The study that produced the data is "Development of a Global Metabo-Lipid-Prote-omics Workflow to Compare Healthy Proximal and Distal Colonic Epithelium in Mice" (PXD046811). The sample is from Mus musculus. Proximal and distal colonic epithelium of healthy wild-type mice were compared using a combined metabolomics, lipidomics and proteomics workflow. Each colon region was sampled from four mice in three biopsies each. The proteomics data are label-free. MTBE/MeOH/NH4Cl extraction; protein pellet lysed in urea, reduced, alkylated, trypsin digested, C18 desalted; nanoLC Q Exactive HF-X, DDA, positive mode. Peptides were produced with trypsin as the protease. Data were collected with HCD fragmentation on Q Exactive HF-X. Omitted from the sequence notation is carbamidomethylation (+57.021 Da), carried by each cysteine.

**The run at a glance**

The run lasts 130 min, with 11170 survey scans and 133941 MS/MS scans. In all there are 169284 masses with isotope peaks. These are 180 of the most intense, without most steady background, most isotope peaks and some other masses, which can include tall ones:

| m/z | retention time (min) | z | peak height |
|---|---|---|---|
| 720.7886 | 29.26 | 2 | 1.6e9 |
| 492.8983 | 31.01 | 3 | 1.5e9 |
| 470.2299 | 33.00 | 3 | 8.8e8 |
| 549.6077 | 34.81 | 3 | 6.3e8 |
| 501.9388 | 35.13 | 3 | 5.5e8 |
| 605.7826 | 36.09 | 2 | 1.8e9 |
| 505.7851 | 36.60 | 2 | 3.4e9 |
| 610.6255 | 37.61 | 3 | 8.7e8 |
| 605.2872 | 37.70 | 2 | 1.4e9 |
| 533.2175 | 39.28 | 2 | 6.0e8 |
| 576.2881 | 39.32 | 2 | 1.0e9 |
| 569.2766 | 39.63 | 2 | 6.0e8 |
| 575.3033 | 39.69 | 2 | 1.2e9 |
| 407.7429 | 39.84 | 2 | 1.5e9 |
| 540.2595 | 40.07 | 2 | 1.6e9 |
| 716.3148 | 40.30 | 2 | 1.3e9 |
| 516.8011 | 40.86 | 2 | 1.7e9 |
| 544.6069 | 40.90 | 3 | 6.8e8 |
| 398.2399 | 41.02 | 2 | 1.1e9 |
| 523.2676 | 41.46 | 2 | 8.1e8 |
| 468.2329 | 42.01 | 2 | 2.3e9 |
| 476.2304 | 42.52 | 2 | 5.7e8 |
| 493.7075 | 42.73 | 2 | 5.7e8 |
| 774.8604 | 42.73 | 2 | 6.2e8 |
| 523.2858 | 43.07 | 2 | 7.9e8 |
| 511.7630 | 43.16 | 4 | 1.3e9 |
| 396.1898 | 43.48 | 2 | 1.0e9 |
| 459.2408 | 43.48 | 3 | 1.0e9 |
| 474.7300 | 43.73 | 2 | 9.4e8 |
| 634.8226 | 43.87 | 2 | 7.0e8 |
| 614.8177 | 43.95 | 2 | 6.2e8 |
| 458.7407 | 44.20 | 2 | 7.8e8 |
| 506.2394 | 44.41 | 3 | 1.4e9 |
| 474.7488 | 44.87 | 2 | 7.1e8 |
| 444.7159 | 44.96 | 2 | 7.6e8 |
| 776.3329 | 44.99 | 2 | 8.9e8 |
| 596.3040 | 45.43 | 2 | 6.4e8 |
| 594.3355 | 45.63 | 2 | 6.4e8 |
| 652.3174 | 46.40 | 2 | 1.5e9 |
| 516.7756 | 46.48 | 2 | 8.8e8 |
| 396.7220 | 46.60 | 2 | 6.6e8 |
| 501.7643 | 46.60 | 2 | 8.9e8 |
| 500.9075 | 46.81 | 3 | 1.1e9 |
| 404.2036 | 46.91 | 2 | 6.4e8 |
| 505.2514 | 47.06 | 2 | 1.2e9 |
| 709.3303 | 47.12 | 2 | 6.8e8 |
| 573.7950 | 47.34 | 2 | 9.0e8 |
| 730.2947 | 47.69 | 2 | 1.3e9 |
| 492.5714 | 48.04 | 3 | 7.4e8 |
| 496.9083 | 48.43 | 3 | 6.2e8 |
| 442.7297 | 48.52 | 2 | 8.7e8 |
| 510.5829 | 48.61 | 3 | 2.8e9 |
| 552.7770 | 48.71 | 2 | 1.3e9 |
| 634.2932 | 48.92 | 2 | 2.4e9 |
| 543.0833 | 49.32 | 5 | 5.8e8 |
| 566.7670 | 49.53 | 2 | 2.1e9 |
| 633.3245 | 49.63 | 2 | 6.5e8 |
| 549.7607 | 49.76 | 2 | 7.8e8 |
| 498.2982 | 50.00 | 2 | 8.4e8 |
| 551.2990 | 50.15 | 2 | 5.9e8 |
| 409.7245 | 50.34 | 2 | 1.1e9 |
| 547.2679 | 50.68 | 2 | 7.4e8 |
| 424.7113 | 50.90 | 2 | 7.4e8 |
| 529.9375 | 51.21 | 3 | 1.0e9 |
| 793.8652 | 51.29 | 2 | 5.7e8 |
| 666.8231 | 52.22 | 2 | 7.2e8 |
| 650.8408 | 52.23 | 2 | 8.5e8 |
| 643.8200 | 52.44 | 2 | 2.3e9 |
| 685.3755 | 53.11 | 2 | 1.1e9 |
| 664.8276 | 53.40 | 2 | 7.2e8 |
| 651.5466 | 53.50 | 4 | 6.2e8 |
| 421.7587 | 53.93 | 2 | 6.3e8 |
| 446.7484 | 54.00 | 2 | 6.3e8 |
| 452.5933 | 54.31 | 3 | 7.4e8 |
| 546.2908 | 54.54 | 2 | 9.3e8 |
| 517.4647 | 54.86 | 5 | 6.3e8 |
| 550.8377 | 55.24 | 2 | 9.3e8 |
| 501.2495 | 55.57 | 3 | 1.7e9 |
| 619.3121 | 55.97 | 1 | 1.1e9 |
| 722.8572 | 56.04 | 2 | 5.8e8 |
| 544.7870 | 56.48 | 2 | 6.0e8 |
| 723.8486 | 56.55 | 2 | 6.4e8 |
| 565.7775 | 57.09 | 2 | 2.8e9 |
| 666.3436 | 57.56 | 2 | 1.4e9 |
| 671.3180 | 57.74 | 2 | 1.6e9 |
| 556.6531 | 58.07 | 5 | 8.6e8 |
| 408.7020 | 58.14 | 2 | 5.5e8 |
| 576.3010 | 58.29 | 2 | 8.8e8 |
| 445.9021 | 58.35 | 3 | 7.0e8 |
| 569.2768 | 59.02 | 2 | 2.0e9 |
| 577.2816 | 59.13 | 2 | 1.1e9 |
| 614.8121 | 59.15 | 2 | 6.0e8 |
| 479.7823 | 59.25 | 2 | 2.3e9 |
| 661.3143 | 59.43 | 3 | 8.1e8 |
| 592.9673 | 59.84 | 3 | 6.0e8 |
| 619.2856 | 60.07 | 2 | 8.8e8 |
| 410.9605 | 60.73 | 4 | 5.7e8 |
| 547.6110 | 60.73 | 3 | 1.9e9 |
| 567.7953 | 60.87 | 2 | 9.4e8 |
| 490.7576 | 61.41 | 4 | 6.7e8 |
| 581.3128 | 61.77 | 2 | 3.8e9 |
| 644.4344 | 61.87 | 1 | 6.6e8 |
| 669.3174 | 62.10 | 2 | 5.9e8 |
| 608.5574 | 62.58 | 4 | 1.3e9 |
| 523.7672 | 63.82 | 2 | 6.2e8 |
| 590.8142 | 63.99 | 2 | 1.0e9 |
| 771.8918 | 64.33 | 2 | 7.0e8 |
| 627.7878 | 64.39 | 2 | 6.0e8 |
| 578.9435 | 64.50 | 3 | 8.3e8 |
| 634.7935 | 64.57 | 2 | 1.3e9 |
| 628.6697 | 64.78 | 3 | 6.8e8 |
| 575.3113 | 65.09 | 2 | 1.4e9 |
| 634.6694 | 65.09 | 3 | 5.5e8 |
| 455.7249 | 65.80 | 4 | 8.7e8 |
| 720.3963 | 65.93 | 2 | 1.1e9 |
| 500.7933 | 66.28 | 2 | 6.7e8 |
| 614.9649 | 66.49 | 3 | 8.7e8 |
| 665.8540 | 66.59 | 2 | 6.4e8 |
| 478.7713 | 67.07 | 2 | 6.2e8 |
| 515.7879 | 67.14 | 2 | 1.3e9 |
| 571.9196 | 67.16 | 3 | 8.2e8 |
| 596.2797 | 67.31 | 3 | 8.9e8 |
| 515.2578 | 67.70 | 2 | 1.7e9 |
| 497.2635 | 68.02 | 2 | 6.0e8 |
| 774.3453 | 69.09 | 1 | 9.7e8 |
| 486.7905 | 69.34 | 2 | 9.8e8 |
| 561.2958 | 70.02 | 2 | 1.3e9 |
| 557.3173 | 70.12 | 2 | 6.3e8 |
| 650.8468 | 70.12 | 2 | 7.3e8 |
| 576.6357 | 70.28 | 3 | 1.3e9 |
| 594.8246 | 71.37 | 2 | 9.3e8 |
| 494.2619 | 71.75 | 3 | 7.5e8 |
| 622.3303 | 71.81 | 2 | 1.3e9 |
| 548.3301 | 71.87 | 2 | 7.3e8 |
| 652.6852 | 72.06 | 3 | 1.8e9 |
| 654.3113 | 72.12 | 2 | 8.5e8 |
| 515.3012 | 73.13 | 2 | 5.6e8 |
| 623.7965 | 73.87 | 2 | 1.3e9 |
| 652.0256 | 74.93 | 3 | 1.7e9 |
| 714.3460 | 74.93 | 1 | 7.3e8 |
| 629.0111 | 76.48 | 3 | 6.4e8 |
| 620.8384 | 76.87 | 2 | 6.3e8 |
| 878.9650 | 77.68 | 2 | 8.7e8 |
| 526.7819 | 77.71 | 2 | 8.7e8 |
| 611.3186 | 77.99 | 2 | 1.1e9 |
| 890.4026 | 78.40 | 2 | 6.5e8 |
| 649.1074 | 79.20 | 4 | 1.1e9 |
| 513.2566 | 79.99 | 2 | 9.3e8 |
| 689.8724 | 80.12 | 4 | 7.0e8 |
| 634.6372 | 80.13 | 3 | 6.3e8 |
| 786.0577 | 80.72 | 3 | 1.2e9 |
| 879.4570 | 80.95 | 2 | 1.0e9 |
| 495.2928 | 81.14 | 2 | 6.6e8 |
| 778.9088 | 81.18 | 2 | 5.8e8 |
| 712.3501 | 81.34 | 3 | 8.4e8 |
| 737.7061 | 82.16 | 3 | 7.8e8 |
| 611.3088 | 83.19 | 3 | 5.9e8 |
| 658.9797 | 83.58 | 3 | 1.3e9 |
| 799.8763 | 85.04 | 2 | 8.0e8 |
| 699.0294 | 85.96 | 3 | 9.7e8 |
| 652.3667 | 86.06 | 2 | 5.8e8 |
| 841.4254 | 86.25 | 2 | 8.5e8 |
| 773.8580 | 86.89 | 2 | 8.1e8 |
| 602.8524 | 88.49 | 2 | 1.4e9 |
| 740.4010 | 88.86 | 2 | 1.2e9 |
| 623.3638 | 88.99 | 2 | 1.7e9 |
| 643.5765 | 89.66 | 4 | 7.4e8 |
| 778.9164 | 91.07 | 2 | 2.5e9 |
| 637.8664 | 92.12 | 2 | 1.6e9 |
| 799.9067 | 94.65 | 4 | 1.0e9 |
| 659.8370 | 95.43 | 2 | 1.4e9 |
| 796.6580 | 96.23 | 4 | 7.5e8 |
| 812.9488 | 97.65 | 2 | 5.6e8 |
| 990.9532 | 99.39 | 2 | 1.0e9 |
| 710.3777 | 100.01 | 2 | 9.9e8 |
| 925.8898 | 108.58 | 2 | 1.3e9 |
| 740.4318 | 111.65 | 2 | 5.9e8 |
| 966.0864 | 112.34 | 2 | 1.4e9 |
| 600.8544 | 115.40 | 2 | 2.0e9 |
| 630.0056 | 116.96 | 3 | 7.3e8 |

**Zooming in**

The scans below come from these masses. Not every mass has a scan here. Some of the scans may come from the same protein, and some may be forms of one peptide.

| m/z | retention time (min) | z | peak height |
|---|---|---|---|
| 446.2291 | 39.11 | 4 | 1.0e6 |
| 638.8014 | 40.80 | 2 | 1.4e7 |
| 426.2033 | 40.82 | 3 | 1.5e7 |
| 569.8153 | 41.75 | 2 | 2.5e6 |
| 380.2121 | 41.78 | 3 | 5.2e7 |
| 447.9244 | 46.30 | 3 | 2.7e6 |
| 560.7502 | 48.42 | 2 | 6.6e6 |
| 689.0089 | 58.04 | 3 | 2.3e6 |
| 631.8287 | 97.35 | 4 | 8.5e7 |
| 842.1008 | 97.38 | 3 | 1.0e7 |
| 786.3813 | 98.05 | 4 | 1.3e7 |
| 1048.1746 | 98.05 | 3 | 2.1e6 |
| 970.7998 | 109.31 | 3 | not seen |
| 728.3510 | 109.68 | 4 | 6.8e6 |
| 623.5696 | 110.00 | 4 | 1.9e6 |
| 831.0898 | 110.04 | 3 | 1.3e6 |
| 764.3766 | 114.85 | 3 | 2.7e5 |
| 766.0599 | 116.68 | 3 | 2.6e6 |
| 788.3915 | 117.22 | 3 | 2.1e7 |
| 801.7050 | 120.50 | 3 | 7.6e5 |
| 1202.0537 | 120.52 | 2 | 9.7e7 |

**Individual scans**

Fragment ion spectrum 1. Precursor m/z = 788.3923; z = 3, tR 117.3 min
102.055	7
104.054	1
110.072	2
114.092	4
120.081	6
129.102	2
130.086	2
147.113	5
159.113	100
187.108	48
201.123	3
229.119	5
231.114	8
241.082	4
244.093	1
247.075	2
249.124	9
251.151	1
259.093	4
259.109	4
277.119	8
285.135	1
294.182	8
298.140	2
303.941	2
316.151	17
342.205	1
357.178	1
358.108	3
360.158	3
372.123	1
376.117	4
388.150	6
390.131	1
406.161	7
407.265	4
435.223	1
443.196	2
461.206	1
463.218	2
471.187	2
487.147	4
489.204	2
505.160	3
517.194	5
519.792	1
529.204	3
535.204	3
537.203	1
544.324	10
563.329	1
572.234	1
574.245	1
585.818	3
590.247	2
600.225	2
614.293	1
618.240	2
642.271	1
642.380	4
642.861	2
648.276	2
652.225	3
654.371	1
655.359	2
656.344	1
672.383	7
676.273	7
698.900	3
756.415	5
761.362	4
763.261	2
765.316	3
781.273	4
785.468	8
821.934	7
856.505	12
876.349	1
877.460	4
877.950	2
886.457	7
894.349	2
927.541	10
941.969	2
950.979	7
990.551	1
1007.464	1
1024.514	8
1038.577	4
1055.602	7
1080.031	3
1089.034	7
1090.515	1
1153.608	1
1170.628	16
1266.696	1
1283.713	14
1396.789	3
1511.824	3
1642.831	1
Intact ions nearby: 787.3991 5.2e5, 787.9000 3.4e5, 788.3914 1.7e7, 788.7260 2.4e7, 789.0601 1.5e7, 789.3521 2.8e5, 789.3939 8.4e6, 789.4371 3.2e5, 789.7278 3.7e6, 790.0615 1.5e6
Top hit: SVEFEEMDILDQAALQHLFK [0.99]
Source protein: UDP-glucose 4-epimerase (Gale, Q8R059)
Interpreted peaks: 159.113 a2; 187.108 b2; 316.151 b3; 1170.628 y10; 1283.713 y11; 856.505 y7; 544.324 y4; 927.541 y8; 249.124 int. EF-28; 277.119 int. EF; 1024.514 y17^2; 294.182 y2; 785.468 y6; 1055.602 y9; 406.161 int. EFE; 950.979 y16^2; 821.934 y14^2; 1089.034 y18^2; 886.457 y15^2; 102.055 Imm-E; 672.383 y5; 120.081 Imm-F; 388.150 int. EFE-18; 756.415 y13^2; 147.113 y1; 229.119 int. VE; 407.265 y3; 259.093 int. EE; 376.117 int. EMD; 1038.577 y9-17; 259.109 int. EF-18; 241.082 int. EE-18; 877.460 y15-18^2; 505.160 int. EEMD; 1511.824 y13; 360.158 int. MDI; 698.900 y12^2; 1396.789 y12; 201.123 int. VE-28; 358.108 int. EMD-18; 1080.031 y18-18^2; 585.818 y10^2; 535.204 int. EFEE; 877.950 y15-17^2; 941.969 y16-18^2; 489.204 int. EMDI; 247.075 int. MD; 129.102 y1-18; 655.359 y5-17; 463.218 b4; 130.086 y1-17; 110.072 Imm-H; 298.140 b3-18; 244.093 int. DQ; 390.131 int. EEM; 1266.696 y11-17; 574.245 b5-18; 251.151 int. HL; 372.123 int. EEM-18; 537.203 int. FEEM; 342.205 int. DIL; 519.792 y9-17^2; 104.054 Imm-M; 357.178 int. LDQ; 435.223 a4; 1153.608 y10-17

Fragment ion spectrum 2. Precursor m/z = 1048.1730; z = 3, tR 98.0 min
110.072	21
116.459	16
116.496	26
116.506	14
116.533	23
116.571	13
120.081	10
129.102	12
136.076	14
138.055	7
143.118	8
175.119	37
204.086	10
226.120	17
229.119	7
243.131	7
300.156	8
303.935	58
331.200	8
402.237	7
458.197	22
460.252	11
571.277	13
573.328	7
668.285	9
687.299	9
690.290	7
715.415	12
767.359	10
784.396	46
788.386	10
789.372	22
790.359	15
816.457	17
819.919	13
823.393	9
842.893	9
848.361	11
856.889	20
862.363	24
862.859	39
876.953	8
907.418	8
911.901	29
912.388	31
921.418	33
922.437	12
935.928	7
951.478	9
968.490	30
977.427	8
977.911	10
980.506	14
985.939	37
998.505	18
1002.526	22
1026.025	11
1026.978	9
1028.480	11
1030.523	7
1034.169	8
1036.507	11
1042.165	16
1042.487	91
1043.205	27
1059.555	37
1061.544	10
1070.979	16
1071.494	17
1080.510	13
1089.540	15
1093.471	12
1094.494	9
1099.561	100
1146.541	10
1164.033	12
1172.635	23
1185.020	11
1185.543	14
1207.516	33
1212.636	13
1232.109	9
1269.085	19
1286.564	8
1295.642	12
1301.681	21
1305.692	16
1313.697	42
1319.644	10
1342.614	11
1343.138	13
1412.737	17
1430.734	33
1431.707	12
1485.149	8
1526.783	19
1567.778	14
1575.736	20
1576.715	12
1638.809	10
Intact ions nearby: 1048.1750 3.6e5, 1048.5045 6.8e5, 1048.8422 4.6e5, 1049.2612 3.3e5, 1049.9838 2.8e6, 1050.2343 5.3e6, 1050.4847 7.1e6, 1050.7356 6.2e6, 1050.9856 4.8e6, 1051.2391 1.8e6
Top hit: REGDVAACYANPSLAHEELGWTAALGLDR [0.99]
Source protein: UDP-glucose 4-epimerase (Gale, Q8R059)
Interpreted peaks: 1042.487 b19^2; 784.396 y14^2; 985.939 b18^2; 175.119 y1; 1059.555 y10; 921.418 b17^2; 1207.516 b11; 1430.734 y13; 968.490 y18^2; 1172.635 y11; 458.197 b4; 1002.526 y9; 1301.681 y12; 110.072 Imm-H; 856.889 b16^2; 1575.736 b15; 816.457 y8; 1412.737 y13-18; 1070.979 b20^2; 1042.165 precursor-18^3; 1567.778 y14; 136.076 Imm-Y; 1343.138 y25^2; 819.919 y15^2; 1093.471 b10; 1164.033 b21^2; 715.415 y7; 460.252 y4; 1638.809 y15; 687.299 b13-18^2; 977.427 b18-17^2; 300.156 int. ELG; 1286.564 b12-18; 573.328 y5; 229.119 int. LD

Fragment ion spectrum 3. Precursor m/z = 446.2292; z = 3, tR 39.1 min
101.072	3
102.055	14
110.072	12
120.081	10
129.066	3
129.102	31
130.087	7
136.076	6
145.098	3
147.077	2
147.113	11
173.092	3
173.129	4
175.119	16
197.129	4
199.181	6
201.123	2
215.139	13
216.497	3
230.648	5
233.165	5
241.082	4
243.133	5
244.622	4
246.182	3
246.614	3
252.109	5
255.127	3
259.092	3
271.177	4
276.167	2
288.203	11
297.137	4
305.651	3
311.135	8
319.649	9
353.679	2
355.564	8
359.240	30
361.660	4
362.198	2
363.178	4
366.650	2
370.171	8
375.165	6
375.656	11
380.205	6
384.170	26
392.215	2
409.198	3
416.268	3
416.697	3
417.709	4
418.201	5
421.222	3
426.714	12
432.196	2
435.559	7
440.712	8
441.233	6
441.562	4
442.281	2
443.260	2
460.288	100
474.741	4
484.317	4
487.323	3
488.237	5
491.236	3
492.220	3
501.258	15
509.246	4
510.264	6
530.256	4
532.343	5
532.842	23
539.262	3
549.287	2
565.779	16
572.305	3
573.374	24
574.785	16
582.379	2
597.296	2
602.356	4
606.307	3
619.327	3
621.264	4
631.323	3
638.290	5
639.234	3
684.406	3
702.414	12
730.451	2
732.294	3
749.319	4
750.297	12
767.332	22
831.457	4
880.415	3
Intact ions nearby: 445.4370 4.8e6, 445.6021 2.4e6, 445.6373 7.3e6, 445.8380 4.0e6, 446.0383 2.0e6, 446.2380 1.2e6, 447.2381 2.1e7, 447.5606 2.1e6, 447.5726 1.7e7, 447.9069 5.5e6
Top hit: HNVHVMNISTGK [0.35]
Source protein: WD repeat-containing protein 13 (Wdr13, Q91V09), if the peptide is right
Interpreted peaks: 129.102 y1-18; 110.072 Imm-H; 147.113 y1; 130.087 y1-17; 488.237 b4; 252.109 b2; 244.622 b4^2; 416.697 b7^2; 392.215 y4

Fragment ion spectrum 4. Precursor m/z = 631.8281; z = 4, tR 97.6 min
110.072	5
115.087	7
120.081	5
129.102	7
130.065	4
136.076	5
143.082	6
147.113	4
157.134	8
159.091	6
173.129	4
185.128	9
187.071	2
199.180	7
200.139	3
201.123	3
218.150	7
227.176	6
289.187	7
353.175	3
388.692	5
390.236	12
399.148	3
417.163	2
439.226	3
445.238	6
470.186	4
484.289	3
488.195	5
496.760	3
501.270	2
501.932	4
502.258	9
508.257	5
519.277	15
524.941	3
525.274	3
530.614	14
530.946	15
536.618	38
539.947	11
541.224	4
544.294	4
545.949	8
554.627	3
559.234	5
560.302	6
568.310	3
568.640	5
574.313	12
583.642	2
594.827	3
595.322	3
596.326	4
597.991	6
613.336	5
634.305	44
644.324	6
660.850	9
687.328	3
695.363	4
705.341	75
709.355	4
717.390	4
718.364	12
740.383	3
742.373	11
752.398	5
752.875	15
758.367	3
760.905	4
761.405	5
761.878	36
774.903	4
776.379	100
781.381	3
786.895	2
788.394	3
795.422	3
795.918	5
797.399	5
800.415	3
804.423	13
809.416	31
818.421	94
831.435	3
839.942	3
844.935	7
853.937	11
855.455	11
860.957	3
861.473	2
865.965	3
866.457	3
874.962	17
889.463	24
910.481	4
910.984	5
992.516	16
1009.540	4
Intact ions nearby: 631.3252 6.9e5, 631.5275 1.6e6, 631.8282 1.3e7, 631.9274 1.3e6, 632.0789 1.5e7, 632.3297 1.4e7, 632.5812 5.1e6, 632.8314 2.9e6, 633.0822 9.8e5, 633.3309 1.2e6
Top hit: DRVLEELHKAEDSLLAADETAAK [0.99]
Source protein: Tropomyosin 1, alpha (Tpm1, F8WID5)
Interpreted peaks: 776.379 y8; 818.421 b14^2; 705.341 y7; 634.305 y6; 761.878 b13^2; 809.416 b14-18^2; 889.463 y9; 874.962 b15^2; 992.516 b8; 752.875 b13-18^2; 519.277 y5; 718.364 b12^2; 390.236 y4; 742.373 b6; 855.455 b7; 660.850 b11^2; 185.128 int. LA; 545.949 b14^3; 157.134 int. LA-28; 199.180 int. LL-28; 218.150 y2; 289.187 y3; 129.102 y1-18; 115.087 int. AA-28; 445.238 y9^2; 143.082 int. AA; 227.176 int. LL; 613.336 b5; 110.072 Imm-H; 910.984 b16^2 isotope; 388.692 y8^2; 508.257 b13^3; 147.113 y1; 596.326 b10^2; 709.355 b12-18^2; 910.481 b16^2; 595.322 b5-18; 484.289 b4; 866.457 b15-17^2; 200.139 y2-18; 201.123 y2-17; 758.367 y8-18; 496.760 b8^2; 865.965 b15-18^2; 353.175 y7^2; 687.328 y7-18; 187.071 int. AD; 417.163 int. ADET; 583.642 b15^3; 501.270 y5-18

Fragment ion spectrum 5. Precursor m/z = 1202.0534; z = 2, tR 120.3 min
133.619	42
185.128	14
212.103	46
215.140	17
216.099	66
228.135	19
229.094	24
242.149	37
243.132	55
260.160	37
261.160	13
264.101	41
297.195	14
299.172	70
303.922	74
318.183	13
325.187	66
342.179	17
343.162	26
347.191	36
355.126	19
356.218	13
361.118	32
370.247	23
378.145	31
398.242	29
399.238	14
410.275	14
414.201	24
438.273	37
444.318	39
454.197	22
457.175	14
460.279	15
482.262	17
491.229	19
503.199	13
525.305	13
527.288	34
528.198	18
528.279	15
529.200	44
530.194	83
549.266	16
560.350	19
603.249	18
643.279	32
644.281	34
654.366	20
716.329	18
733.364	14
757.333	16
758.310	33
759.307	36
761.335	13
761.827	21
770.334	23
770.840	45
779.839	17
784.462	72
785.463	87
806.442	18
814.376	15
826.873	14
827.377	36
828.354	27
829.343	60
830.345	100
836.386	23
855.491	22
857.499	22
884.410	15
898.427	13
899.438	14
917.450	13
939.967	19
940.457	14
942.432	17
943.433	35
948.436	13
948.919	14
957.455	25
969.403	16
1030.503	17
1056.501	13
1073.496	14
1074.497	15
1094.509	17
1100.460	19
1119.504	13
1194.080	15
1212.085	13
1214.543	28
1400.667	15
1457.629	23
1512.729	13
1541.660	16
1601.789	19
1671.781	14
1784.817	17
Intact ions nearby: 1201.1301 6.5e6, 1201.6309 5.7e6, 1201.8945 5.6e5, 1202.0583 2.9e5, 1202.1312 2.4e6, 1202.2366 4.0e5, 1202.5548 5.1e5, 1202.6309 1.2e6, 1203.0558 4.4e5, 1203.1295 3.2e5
Top hit: EENLSMHQMLDQTLLELNNM [0.90]
Source protein: Tropomyosin 1, alpha (Tpm1, F8WID5)
Interpreted peaks: 264.101 y2; 827.377 b14-17^2; 361.118 y3-17; 378.145 y3; 770.334 b13-18^2; 355.126 b3-18; 1100.460 b9; 491.229 y4; 716.329 y6-17; 603.249 y5-17; 969.403 b8; 826.873 b14-18^2; 733.364 y6; 948.436 b16-17^2

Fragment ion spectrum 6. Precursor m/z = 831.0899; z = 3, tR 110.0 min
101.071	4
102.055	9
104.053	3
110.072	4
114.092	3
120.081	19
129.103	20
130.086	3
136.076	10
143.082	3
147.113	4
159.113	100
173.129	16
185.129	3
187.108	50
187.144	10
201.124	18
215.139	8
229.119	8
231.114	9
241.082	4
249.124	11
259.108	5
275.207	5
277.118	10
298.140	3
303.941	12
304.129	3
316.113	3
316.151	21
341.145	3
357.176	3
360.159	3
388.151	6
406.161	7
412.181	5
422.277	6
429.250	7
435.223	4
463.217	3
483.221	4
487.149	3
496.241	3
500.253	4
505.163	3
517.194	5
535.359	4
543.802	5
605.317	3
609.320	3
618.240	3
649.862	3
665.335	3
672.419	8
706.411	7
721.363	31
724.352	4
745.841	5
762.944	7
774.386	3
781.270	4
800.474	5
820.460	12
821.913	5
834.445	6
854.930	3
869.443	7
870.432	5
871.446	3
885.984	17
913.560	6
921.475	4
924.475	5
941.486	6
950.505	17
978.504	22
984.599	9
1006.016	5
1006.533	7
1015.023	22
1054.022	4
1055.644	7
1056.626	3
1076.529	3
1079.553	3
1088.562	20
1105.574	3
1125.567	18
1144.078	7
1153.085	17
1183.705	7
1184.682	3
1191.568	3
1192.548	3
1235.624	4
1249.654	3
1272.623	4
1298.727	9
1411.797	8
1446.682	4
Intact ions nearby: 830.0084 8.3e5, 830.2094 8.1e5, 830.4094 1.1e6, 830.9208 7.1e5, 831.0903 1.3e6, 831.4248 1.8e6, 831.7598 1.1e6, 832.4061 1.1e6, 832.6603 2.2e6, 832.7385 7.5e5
Against scan 1, this peptide measures about 128.09 Da heavier. The peaks in common include that scan's b2, b3, b4 and y1. Moved by the same mass: scan 1's y2 to 422.277 (y3 here), y3 to 535.359 (y4 here), y4 to 672.419 (y5 here), y5 to 800.474 (y6 here), y6 to 913.560 (y7 here).
Top hit: SVEFEEMDILDQAALQHLFKK [0.99]
Source protein: UDP-glucose 4-epimerase (Gale, Q8R059)
Interpreted peaks: 159.113 a2; 187.108 b2; 1015.023 y17^2; 316.151 b3; 1088.562 y18^2; 129.103 y1-18; 120.081 Imm-F; 201.124 int. VE-28; 885.984 y15^2; 950.505 y16^2; 1153.085 y19^2; 820.460 y14^2; 249.124 int. EF-28; 277.118 int. EF; 102.055 Imm-E; 1298.727 y11; 984.599 y8; 672.419 y5; 1411.797 y12; 229.119 int. VE; 706.411 y12^2; 1144.078 y19-18^2; 762.944 y13^2; 1055.644 y9; 406.161 int. EFE; 1183.705 y10; 422.277 y3; 388.151 int. EFE-18; 913.560 y7; 941.486 y16-18^2; 1006.016 y17-18^2; 800.474 y6; 259.108 int. EF-18; 275.207 y2; 147.113 y1; 435.223 a4; 535.359 y4; 101.071 Imm-Q; 110.072 Imm-H; 143.082 int. AA; 649.862 y11^2; 505.163 int. EEMD; 104.053 Imm-M; 357.176 int. LDQ; 298.140 b3-18; 130.086 y1-17; 463.217 b4; 185.129 int. AL; 1079.553 y18-18^2; 360.159 int. MDI
Likely co-fragmented peptide: TLSSFFGSLPGFSSAR, 2+, precursor 830.92. Ions: 215.139 b2; 721.363 y7; 834.445 y8; 921.475 y9; 978.504 y10; 1125.567 y11

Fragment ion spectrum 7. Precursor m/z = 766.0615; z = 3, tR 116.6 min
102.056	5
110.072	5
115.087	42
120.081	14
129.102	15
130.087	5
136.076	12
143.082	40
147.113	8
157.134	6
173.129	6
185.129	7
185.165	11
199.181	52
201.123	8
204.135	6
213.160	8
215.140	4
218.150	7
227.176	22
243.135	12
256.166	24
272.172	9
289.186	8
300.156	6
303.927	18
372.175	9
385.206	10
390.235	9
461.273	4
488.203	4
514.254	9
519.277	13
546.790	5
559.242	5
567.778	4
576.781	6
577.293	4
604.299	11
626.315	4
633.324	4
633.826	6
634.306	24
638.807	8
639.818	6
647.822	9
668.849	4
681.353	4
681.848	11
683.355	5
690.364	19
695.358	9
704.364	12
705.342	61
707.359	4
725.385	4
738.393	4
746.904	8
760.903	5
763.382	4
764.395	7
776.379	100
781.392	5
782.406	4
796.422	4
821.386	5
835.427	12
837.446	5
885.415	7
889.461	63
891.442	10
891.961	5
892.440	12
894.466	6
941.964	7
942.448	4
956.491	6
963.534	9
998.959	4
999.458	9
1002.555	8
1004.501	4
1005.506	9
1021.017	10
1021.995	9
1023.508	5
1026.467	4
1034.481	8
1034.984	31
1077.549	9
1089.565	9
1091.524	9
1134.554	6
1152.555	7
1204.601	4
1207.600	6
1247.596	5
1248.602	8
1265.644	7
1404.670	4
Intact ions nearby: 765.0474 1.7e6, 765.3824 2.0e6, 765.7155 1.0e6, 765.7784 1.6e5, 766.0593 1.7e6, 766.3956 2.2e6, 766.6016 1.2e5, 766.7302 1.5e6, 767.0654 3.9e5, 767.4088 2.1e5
Compared with scan 4, this peptide measures about 228.12 Da lighter. Shared peaks include that scan's y2, y3, y4, y5, y6, y7, y8 and y9. Shifted by that mass, divided by the ion's charge: scan 4's b4 to 256.166 (b2 here), b5 to 385.206 (b3 here), b6 to 514.254 (b4 here), b8 to 764.395 (b6 here), b11^2 to 546.790 (b9^2 here).
Top hit: (carb)-VLEELHKAEDSLLAADETAAK [0.80]
Source protein: Tropomyosin 1, alpha (Tpm1, F8WID5), if the peptide is right
Interpreted peaks: 776.379 y8; 889.461 y9; 705.342 y7; 199.181 int. LL-28; 115.087 a1; 143.082 b1; 256.166 b2; 634.306 y6; 227.176 int. LL; 129.102 y1-18; 519.277 y5; 704.364 b12^2; 835.427 y16^2; 243.135 int. LE; 604.299 b10^2; 1021.017 y19^2; 385.206 b3; 695.358 b12-18^2; 1089.565 y11; 372.175 int. LEE; 963.534 b8; 1077.549 y20^2; 390.235 y4; 514.254 b4; 647.822 b11^2; 147.113 y1; 1002.555 y10; 201.123 y2-17; 289.186 y3; 638.807 b11-18^2; 218.150 y2; 764.395 b6; 185.129 int. LA; 956.491 y18^2; 157.134 int. LA-28; 1207.600 b10; 760.903 b13^2; 546.790 b9^2; 891.961 y17^2; 130.087 y1-17; 102.056 Imm-E; 110.072 Imm-H; 215.140 int. LE-28; 1404.670 y14; 1204.601 y12; 796.422 b14^2; 1004.501 b18^2

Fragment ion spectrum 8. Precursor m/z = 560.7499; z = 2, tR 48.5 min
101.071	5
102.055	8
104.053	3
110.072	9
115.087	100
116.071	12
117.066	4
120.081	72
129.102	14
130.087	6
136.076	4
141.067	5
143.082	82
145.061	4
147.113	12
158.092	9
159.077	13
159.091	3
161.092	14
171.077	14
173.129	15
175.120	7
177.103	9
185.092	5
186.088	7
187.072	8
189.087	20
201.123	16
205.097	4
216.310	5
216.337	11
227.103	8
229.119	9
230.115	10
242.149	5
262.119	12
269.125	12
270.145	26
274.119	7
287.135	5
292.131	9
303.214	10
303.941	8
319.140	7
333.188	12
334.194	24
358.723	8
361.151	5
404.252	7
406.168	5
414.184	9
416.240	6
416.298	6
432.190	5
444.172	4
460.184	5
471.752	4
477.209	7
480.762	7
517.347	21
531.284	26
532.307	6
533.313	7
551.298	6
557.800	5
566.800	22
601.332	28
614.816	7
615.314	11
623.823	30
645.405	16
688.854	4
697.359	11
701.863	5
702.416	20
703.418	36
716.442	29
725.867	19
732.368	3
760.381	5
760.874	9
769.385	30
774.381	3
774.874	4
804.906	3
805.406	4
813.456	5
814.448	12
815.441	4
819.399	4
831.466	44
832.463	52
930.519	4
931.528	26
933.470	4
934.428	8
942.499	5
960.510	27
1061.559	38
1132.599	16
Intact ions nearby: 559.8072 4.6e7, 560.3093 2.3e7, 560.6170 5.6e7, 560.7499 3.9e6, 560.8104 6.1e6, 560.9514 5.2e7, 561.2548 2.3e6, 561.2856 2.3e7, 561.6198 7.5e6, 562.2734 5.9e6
Top hit: GEDSMPESLR [0.90]
Source protein: UDP-glucose 4-epimerase (Gale, Q8R059)
Interpreted peaks: 601.332 y5; 159.077 a2; 158.092 y1-17; 187.072 b2; 102.055 Imm-E; 934.428 y8; 175.120 y1; 819.399 y7; 732.368 y6; 104.053 Imm-M

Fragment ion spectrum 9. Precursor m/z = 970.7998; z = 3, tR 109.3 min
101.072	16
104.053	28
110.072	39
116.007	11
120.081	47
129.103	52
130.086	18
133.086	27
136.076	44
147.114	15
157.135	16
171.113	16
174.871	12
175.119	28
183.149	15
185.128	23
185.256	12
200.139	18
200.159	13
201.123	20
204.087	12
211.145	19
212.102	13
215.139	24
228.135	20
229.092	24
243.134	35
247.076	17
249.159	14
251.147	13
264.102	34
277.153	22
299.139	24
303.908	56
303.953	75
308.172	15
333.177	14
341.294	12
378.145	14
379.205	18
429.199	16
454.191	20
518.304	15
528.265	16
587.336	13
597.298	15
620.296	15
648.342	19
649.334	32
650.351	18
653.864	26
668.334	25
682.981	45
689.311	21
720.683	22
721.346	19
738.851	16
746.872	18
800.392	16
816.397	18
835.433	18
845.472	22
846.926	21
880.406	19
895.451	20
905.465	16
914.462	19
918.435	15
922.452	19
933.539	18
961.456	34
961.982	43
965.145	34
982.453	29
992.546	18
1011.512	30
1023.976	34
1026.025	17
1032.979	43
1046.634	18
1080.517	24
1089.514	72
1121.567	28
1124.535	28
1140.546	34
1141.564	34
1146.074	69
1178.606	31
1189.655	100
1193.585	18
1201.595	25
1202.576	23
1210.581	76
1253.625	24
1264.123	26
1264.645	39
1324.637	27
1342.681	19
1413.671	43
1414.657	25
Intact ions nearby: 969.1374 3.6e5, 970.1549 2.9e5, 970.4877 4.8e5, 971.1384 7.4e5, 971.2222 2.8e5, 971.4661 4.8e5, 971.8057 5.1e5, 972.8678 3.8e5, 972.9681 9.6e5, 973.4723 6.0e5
Top hit: VAHAKEEN(deam)LSMHQMLDQTLLELNNM [0.90]
Source protein: Tropomyosin 1, alpha (Tpm1, F8WID5)
Interpreted peaks: 1210.581 b21^2; 1089.514 b19^2; 1146.074 b20^2; 1032.979 b18^2; 110.072 Imm-H; 264.102 y2; 1023.976 b18-18^2; 982.453 b17^2; 104.053 Imm-M; 1201.595 b21-18^2; 1080.517 b10; 880.406 b8; 379.205 b4; 247.076 y2-17; 738.851 b13^2; 171.113 b2; 101.072 Imm-Q; 308.172 b3; 918.435 b16^2; 378.145 y3

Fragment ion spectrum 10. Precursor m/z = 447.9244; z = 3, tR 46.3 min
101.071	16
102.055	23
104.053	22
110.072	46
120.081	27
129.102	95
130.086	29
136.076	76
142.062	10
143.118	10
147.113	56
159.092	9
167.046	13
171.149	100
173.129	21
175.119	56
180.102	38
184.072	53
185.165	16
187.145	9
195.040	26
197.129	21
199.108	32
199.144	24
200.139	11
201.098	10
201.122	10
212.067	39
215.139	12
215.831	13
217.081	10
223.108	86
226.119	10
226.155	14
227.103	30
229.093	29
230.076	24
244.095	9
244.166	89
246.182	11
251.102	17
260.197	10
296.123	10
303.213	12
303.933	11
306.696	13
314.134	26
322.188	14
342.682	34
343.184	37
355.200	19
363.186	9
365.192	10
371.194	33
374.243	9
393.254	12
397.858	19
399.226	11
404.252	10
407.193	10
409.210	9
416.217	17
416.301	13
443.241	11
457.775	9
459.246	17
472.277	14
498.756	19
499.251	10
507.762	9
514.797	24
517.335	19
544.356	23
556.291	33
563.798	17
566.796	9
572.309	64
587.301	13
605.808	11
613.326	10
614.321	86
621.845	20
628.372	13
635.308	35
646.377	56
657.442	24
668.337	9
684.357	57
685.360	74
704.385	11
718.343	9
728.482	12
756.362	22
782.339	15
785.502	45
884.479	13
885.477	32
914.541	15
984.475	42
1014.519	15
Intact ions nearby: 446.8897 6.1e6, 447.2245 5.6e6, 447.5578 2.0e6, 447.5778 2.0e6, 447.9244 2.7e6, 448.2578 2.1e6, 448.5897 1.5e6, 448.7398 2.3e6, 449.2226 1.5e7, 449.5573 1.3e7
Top hit: VVDNEGALQLKR [0.90]
Source protein: WD repeat-containing protein 13 (Wdr13, Q91V09)
Interpreted peaks: 171.149 a2; 572.309 y10^2; 175.119 y1; 785.502 y7; 199.144 b2; 514.797 y9^2; 657.442 y5; 102.055 Imm-E; 544.356 y4; 621.845 y11^2; 563.798 y10-17^2; 101.071 Imm-Q; 914.541 y8; 416.301 y3; 303.213 y2; 393.254 y7^2; 728.482 y6; 200.139 y3-17^2; 613.326 y11-17^2; 457.775 y8^2

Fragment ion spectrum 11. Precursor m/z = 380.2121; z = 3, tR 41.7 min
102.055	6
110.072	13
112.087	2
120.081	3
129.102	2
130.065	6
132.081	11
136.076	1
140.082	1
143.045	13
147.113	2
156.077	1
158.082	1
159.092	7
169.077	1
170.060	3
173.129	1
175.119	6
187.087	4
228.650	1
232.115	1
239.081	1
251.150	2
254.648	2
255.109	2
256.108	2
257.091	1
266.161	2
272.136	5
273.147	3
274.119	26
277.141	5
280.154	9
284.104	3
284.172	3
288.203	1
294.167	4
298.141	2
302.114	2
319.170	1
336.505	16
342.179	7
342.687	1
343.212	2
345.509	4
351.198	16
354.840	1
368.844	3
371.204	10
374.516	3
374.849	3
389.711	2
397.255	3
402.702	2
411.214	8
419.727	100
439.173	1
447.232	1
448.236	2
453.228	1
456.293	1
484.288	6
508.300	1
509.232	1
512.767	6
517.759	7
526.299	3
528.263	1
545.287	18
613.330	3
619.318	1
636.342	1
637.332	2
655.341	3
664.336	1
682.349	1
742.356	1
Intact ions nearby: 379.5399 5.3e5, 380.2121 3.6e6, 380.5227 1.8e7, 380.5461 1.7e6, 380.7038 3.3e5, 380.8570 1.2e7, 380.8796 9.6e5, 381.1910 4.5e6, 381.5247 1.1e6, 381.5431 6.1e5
Against scan 4, the neutral mass is about 1385.67 Da lighter. The peaks in common include scan 4's b4, b5 and y1.
Top hit: DRVLEELHK [0.99]
Source protein: Tropomyosin 1, alpha (Tpm1, F8WID5)
Interpreted peaks: 110.072 Imm-H; 371.204 b3; 484.288 b4; 102.055 Imm-E; 272.136 b2; 284.172 y2; 526.299 y4; 613.330 b5; 655.341 y5; 397.255 y3; 637.332 y5-18; 343.212 a3; 112.087 Imm-R-17; 255.109 b2-17; 129.102 y1-18; 266.161 y2-18; 254.648 y4-18^2; 147.113 y1; 319.170 y5-18^2; 456.293 a4

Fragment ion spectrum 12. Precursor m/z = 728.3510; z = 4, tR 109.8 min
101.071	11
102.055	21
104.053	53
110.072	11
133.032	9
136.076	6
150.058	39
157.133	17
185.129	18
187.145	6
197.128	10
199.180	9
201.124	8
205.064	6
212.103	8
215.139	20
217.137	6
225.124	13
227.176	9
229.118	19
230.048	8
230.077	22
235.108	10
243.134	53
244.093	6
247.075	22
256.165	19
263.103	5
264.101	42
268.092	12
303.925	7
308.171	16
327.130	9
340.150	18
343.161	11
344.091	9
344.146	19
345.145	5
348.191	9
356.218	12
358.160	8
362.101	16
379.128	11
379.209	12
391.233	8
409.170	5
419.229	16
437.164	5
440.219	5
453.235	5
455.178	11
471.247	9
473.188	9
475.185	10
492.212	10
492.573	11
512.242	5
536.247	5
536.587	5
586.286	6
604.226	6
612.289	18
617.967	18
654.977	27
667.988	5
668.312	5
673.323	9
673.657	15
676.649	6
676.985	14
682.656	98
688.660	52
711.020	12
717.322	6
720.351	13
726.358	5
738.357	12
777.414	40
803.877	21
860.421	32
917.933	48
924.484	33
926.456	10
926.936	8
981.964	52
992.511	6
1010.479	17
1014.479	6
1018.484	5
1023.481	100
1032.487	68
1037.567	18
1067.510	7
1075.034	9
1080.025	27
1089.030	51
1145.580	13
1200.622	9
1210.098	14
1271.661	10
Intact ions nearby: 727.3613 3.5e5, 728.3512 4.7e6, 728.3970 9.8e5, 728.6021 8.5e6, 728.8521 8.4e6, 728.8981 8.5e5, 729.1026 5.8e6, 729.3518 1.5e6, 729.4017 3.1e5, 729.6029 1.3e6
Same neutral mass as scan 9, at another charge and at about the same time. A modification may sit on another residue here, which would move the fragments between the two sites. Shared peaks include scan 9's b3, b4 and y2.
Top hit: VAHAKEENLSMHQMLDQTLLELN(deam)NM [0.95]
Source protein: Tropomyosin 1, alpha (Tpm1, F8WID5)
Interpreted peaks: 1023.481 b18-18^2; 1032.487 b18^2; 104.053 Imm-M; 243.134 int. LE; 981.964 b17^2; 688.660 b18^3; 1089.030 b19^2; 917.933 b16^2; 264.101 y2; 150.058 y1; 860.421 b15^2; 654.977 b17^3; 1080.025 b19-18^2; 247.075 y2-17; 230.077 int. N(deam)N; 102.055 Imm-E; 803.877 b14^2; 215.139 int. TL; 229.118 int. LD; 340.150 int. ELN(deam)-18; 612.289 b16^3; 308.171 b3; 362.101 y3-17; 1210.098 b21^2; 1145.580 b20^2; 225.124 int. LE-18; 379.209 b4; 356.218 int. LLE; 738.357 b13^2; 379.128 y3; 101.071 Imm-Q; 343.161 int. LN(deam)N; 110.072 Imm-H; 492.573 b13^3; 492.212 y4; 197.128 int. TL-18; 475.185 y4-17; 471.247 int. LELN(deam); 199.180 int. LL-28; 227.176 int. LL; 201.124 int. LS; 358.160 int. ELN(deam); 992.511 b9; 244.093 int. EN; 604.226 y5-17; 187.145 int. TL-28; 726.358 b19^3; 440.219 b8^2

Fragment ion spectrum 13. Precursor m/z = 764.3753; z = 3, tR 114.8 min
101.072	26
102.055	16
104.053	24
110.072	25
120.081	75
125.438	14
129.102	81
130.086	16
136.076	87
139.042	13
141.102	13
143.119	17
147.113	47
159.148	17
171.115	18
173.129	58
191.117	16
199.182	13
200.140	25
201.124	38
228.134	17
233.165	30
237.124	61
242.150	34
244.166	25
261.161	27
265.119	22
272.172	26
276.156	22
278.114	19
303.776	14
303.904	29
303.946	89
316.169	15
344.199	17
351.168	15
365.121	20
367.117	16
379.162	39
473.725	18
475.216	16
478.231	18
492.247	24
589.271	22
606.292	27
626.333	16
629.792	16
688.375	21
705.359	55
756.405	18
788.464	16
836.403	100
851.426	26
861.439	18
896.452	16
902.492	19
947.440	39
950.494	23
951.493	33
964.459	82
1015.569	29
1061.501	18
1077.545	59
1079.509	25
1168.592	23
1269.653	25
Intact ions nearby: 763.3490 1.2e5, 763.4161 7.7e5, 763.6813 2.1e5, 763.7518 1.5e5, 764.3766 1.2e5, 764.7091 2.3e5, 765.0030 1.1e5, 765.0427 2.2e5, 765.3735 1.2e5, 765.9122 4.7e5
Top hit: TYNLGTGTGYSVLQMVQAMEK [0.99]
Source protein: UDP-glucose 4-epimerase (Gale, Q8R059)
Interpreted peaks: 836.403 y7; 136.076 Imm-Y; 964.459 y8; 129.102 y1-18; 237.124 a2; 1077.545 y9; 705.359 y6; 147.113 y1; 379.162 b3; 947.440 y8-17; 242.150 int. LQ; 606.292 y5; 101.072 Imm-Q; 200.140 int. NL-28; 104.053 Imm-M; 492.247 b4; 589.271 y5-17; 265.119 b2; 276.156 y2; 278.114 int. YN; 473.725 y8-18^2; 171.115 int. LG; 478.231 y4; 143.119 int. LG-28; 228.134 int. NL; 102.055 Imm-E; 130.086 y1-17; 475.216 b4-17; 351.168 a3

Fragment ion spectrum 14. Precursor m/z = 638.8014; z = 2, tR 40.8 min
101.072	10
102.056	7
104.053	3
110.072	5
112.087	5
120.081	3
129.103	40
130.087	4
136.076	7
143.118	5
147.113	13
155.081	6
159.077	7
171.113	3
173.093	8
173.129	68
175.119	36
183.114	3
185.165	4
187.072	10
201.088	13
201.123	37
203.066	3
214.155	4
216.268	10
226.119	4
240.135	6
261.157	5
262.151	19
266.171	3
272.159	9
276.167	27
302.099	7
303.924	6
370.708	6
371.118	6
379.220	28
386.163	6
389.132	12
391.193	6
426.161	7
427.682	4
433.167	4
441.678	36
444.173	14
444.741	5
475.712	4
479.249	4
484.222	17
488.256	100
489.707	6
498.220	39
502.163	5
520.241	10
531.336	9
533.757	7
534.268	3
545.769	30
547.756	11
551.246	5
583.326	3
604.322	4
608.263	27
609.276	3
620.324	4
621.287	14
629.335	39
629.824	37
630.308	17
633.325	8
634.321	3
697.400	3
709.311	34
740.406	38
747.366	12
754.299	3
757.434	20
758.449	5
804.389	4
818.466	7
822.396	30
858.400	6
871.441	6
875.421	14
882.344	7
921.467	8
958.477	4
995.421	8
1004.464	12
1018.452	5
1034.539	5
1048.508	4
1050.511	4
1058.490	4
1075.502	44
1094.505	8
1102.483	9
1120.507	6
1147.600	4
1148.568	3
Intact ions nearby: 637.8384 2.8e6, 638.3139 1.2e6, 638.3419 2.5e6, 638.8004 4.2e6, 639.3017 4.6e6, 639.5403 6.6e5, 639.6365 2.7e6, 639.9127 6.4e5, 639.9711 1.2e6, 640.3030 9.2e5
Against scan 8, the neutral mass is about 156.10 Da heavier. Recurring here: that scan's b2 and y1. Shifted by that mass: that scan's y5 to 757.434 (y6 here).
Top hit: GEDSMPESLRR [0.99]
Source protein: UDP-glucose 4-epimerase (Gale, Q8R059)
Interpreted peaks: 488.256 y8^2; 740.406 y6-17; 175.119 y1; 545.769 y9^2; 379.220 y6^2; 757.434 y6; 389.132 b4; 187.072 b2; 1102.483 b10; 531.336 y4; 159.077 a2; 102.056 Imm-E; 302.099 b3; 370.708 y6-17^2; 371.118 b4-18; 871.441 y7-17; 444.741 y7^2; 112.087 Imm-R-17; 502.163 b5-18; 479.249 y8-18^2; 958.477 y8-17; 104.053 Imm-M
Likely co-fragmented peptide: YNHSHDQLVLTGSSDSR, 3+, precursor 639.30. Ions: 262.151 y2; 551.246 y5; 608.263 y6; 709.311 y7; 822.396 y8; 882.344 b7; 921.467 y9; 1094.505 b9

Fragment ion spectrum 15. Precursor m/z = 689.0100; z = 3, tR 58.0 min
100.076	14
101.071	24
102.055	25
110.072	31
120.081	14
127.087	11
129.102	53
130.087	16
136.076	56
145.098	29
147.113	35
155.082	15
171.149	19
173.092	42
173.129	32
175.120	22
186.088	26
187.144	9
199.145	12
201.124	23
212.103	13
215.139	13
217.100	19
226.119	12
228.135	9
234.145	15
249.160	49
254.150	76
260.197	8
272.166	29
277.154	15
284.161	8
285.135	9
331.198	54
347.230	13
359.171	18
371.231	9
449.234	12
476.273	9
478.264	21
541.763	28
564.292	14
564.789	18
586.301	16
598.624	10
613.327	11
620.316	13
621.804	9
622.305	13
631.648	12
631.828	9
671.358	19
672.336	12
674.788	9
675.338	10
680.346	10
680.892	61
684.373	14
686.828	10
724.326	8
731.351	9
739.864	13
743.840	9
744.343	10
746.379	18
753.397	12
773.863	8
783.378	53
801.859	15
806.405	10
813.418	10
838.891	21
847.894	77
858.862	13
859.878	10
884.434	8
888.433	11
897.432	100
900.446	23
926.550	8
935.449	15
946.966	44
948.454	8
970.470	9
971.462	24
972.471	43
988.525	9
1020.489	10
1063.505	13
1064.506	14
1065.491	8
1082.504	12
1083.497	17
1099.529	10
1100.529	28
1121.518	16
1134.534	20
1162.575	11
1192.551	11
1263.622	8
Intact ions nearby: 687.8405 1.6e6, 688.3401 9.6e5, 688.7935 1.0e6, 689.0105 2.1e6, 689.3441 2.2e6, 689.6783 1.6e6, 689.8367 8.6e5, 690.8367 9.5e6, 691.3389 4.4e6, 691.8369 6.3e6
Top hit: ATVVESSEKAYSEAHEISK [0.99]
Source protein: 14-3-3 protein gamma (Ywhag, P61982)
Interpreted peaks: 897.432 y16^2; 847.894 y15^2; 254.150 b3-18; 136.076 Imm-Y; 783.378 y14^2; 129.102 y1-18; 946.966 y17^2; 173.092 b2; 147.113 y1; 110.072 Imm-H; 145.098 a2; 102.055 Imm-E; 900.446 y8; 838.891 y15-18^2; 1134.534 y10; 130.087 y1-17; 234.145 y2; 155.082 b2-18; 1064.506 y9 isotope; 684.373 y6; 1063.505 y9; 347.230 y3; 739.864 y13^2; 631.648 y17^3; 613.327 y5; 888.433 y16-18^2; 813.418 y7; 598.624 y16^3; 371.231 b4; 476.273 y4; 631.828 y11^2; 731.351 y13-17^2

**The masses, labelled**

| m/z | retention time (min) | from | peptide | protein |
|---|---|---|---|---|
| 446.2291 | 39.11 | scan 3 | HNVHVMNISTGK (only a guess) | Wdr13, if the peptide is right |
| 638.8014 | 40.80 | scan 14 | GEDSMPESLRR | Gale |
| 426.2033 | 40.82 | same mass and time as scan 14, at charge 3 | GEDSMPESLRR | Gale |
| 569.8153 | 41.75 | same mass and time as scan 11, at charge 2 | DRVLEELHK | Tpm1 |
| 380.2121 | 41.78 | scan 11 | DRVLEELHK | Tpm1 |
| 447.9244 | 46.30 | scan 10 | VVDNEGALQLKR | Wdr13 |
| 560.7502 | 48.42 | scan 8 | GEDSMPESLR | Gale |
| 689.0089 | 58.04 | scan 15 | ATVVESSEKAYSEAHEISK | Ywhag |
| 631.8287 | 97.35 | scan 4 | DRVLEELHKAEDSLLAADETAAK | Tpm1 |
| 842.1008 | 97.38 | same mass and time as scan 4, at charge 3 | DRVLEELHKAEDSLLAADETAAK | Tpm1 |
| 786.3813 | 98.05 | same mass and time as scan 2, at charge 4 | REGDVAACYANPSLAHEELGWTAALGLDR | Gale |
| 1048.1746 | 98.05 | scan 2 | REGDVAACYANPSLAHEELGWTAALGLDR | Gale |
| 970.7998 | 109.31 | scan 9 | VAHAKEEN(deam)LSMHQMLDQTLLELNNM | Tpm1 |
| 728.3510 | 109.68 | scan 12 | VAHAKEENLSMHQMLDQTLLELN(deam)NM | Tpm1 |
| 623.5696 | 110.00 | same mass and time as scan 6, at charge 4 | SVEFEEMDILDQAALQHLFKK | Gale |
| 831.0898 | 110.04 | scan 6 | SVEFEEMDILDQAALQHLFKK | Gale |
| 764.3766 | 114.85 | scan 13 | TYNLGTGTGYSVLQMVQAMEK | Gale |
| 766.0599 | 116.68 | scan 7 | (carb)-VLEELHKAEDSLLAADETAAK (uncertain) | Tpm1, if the peptide is right |
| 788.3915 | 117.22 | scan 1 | SVEFEEMDILDQAALQHLFK | Gale |
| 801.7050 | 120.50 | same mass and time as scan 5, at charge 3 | EENLSMHQMLDQTLLELNNM | Tpm1 |
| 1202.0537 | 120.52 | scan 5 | EENLSMHQMLDQTLLELNNM | Tpm1 |

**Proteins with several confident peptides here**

- Scans 1, 2, 6, 8, 13 and 14: 6 peptides of UDP-glucose 4-epimerase (Gale, Q8R059). These scans cover residues 40-50, 58-78, 265-285 and 299-327 of its 347 residues.
- Scans 4, 5, 9, 11 and 12: 4 peptides of Tropomyosin 1, alpha (Tpm1, F8WID5). These scans cover residues 58-80 and 302-326 of its 326 residues. Scan 7 may belong here too.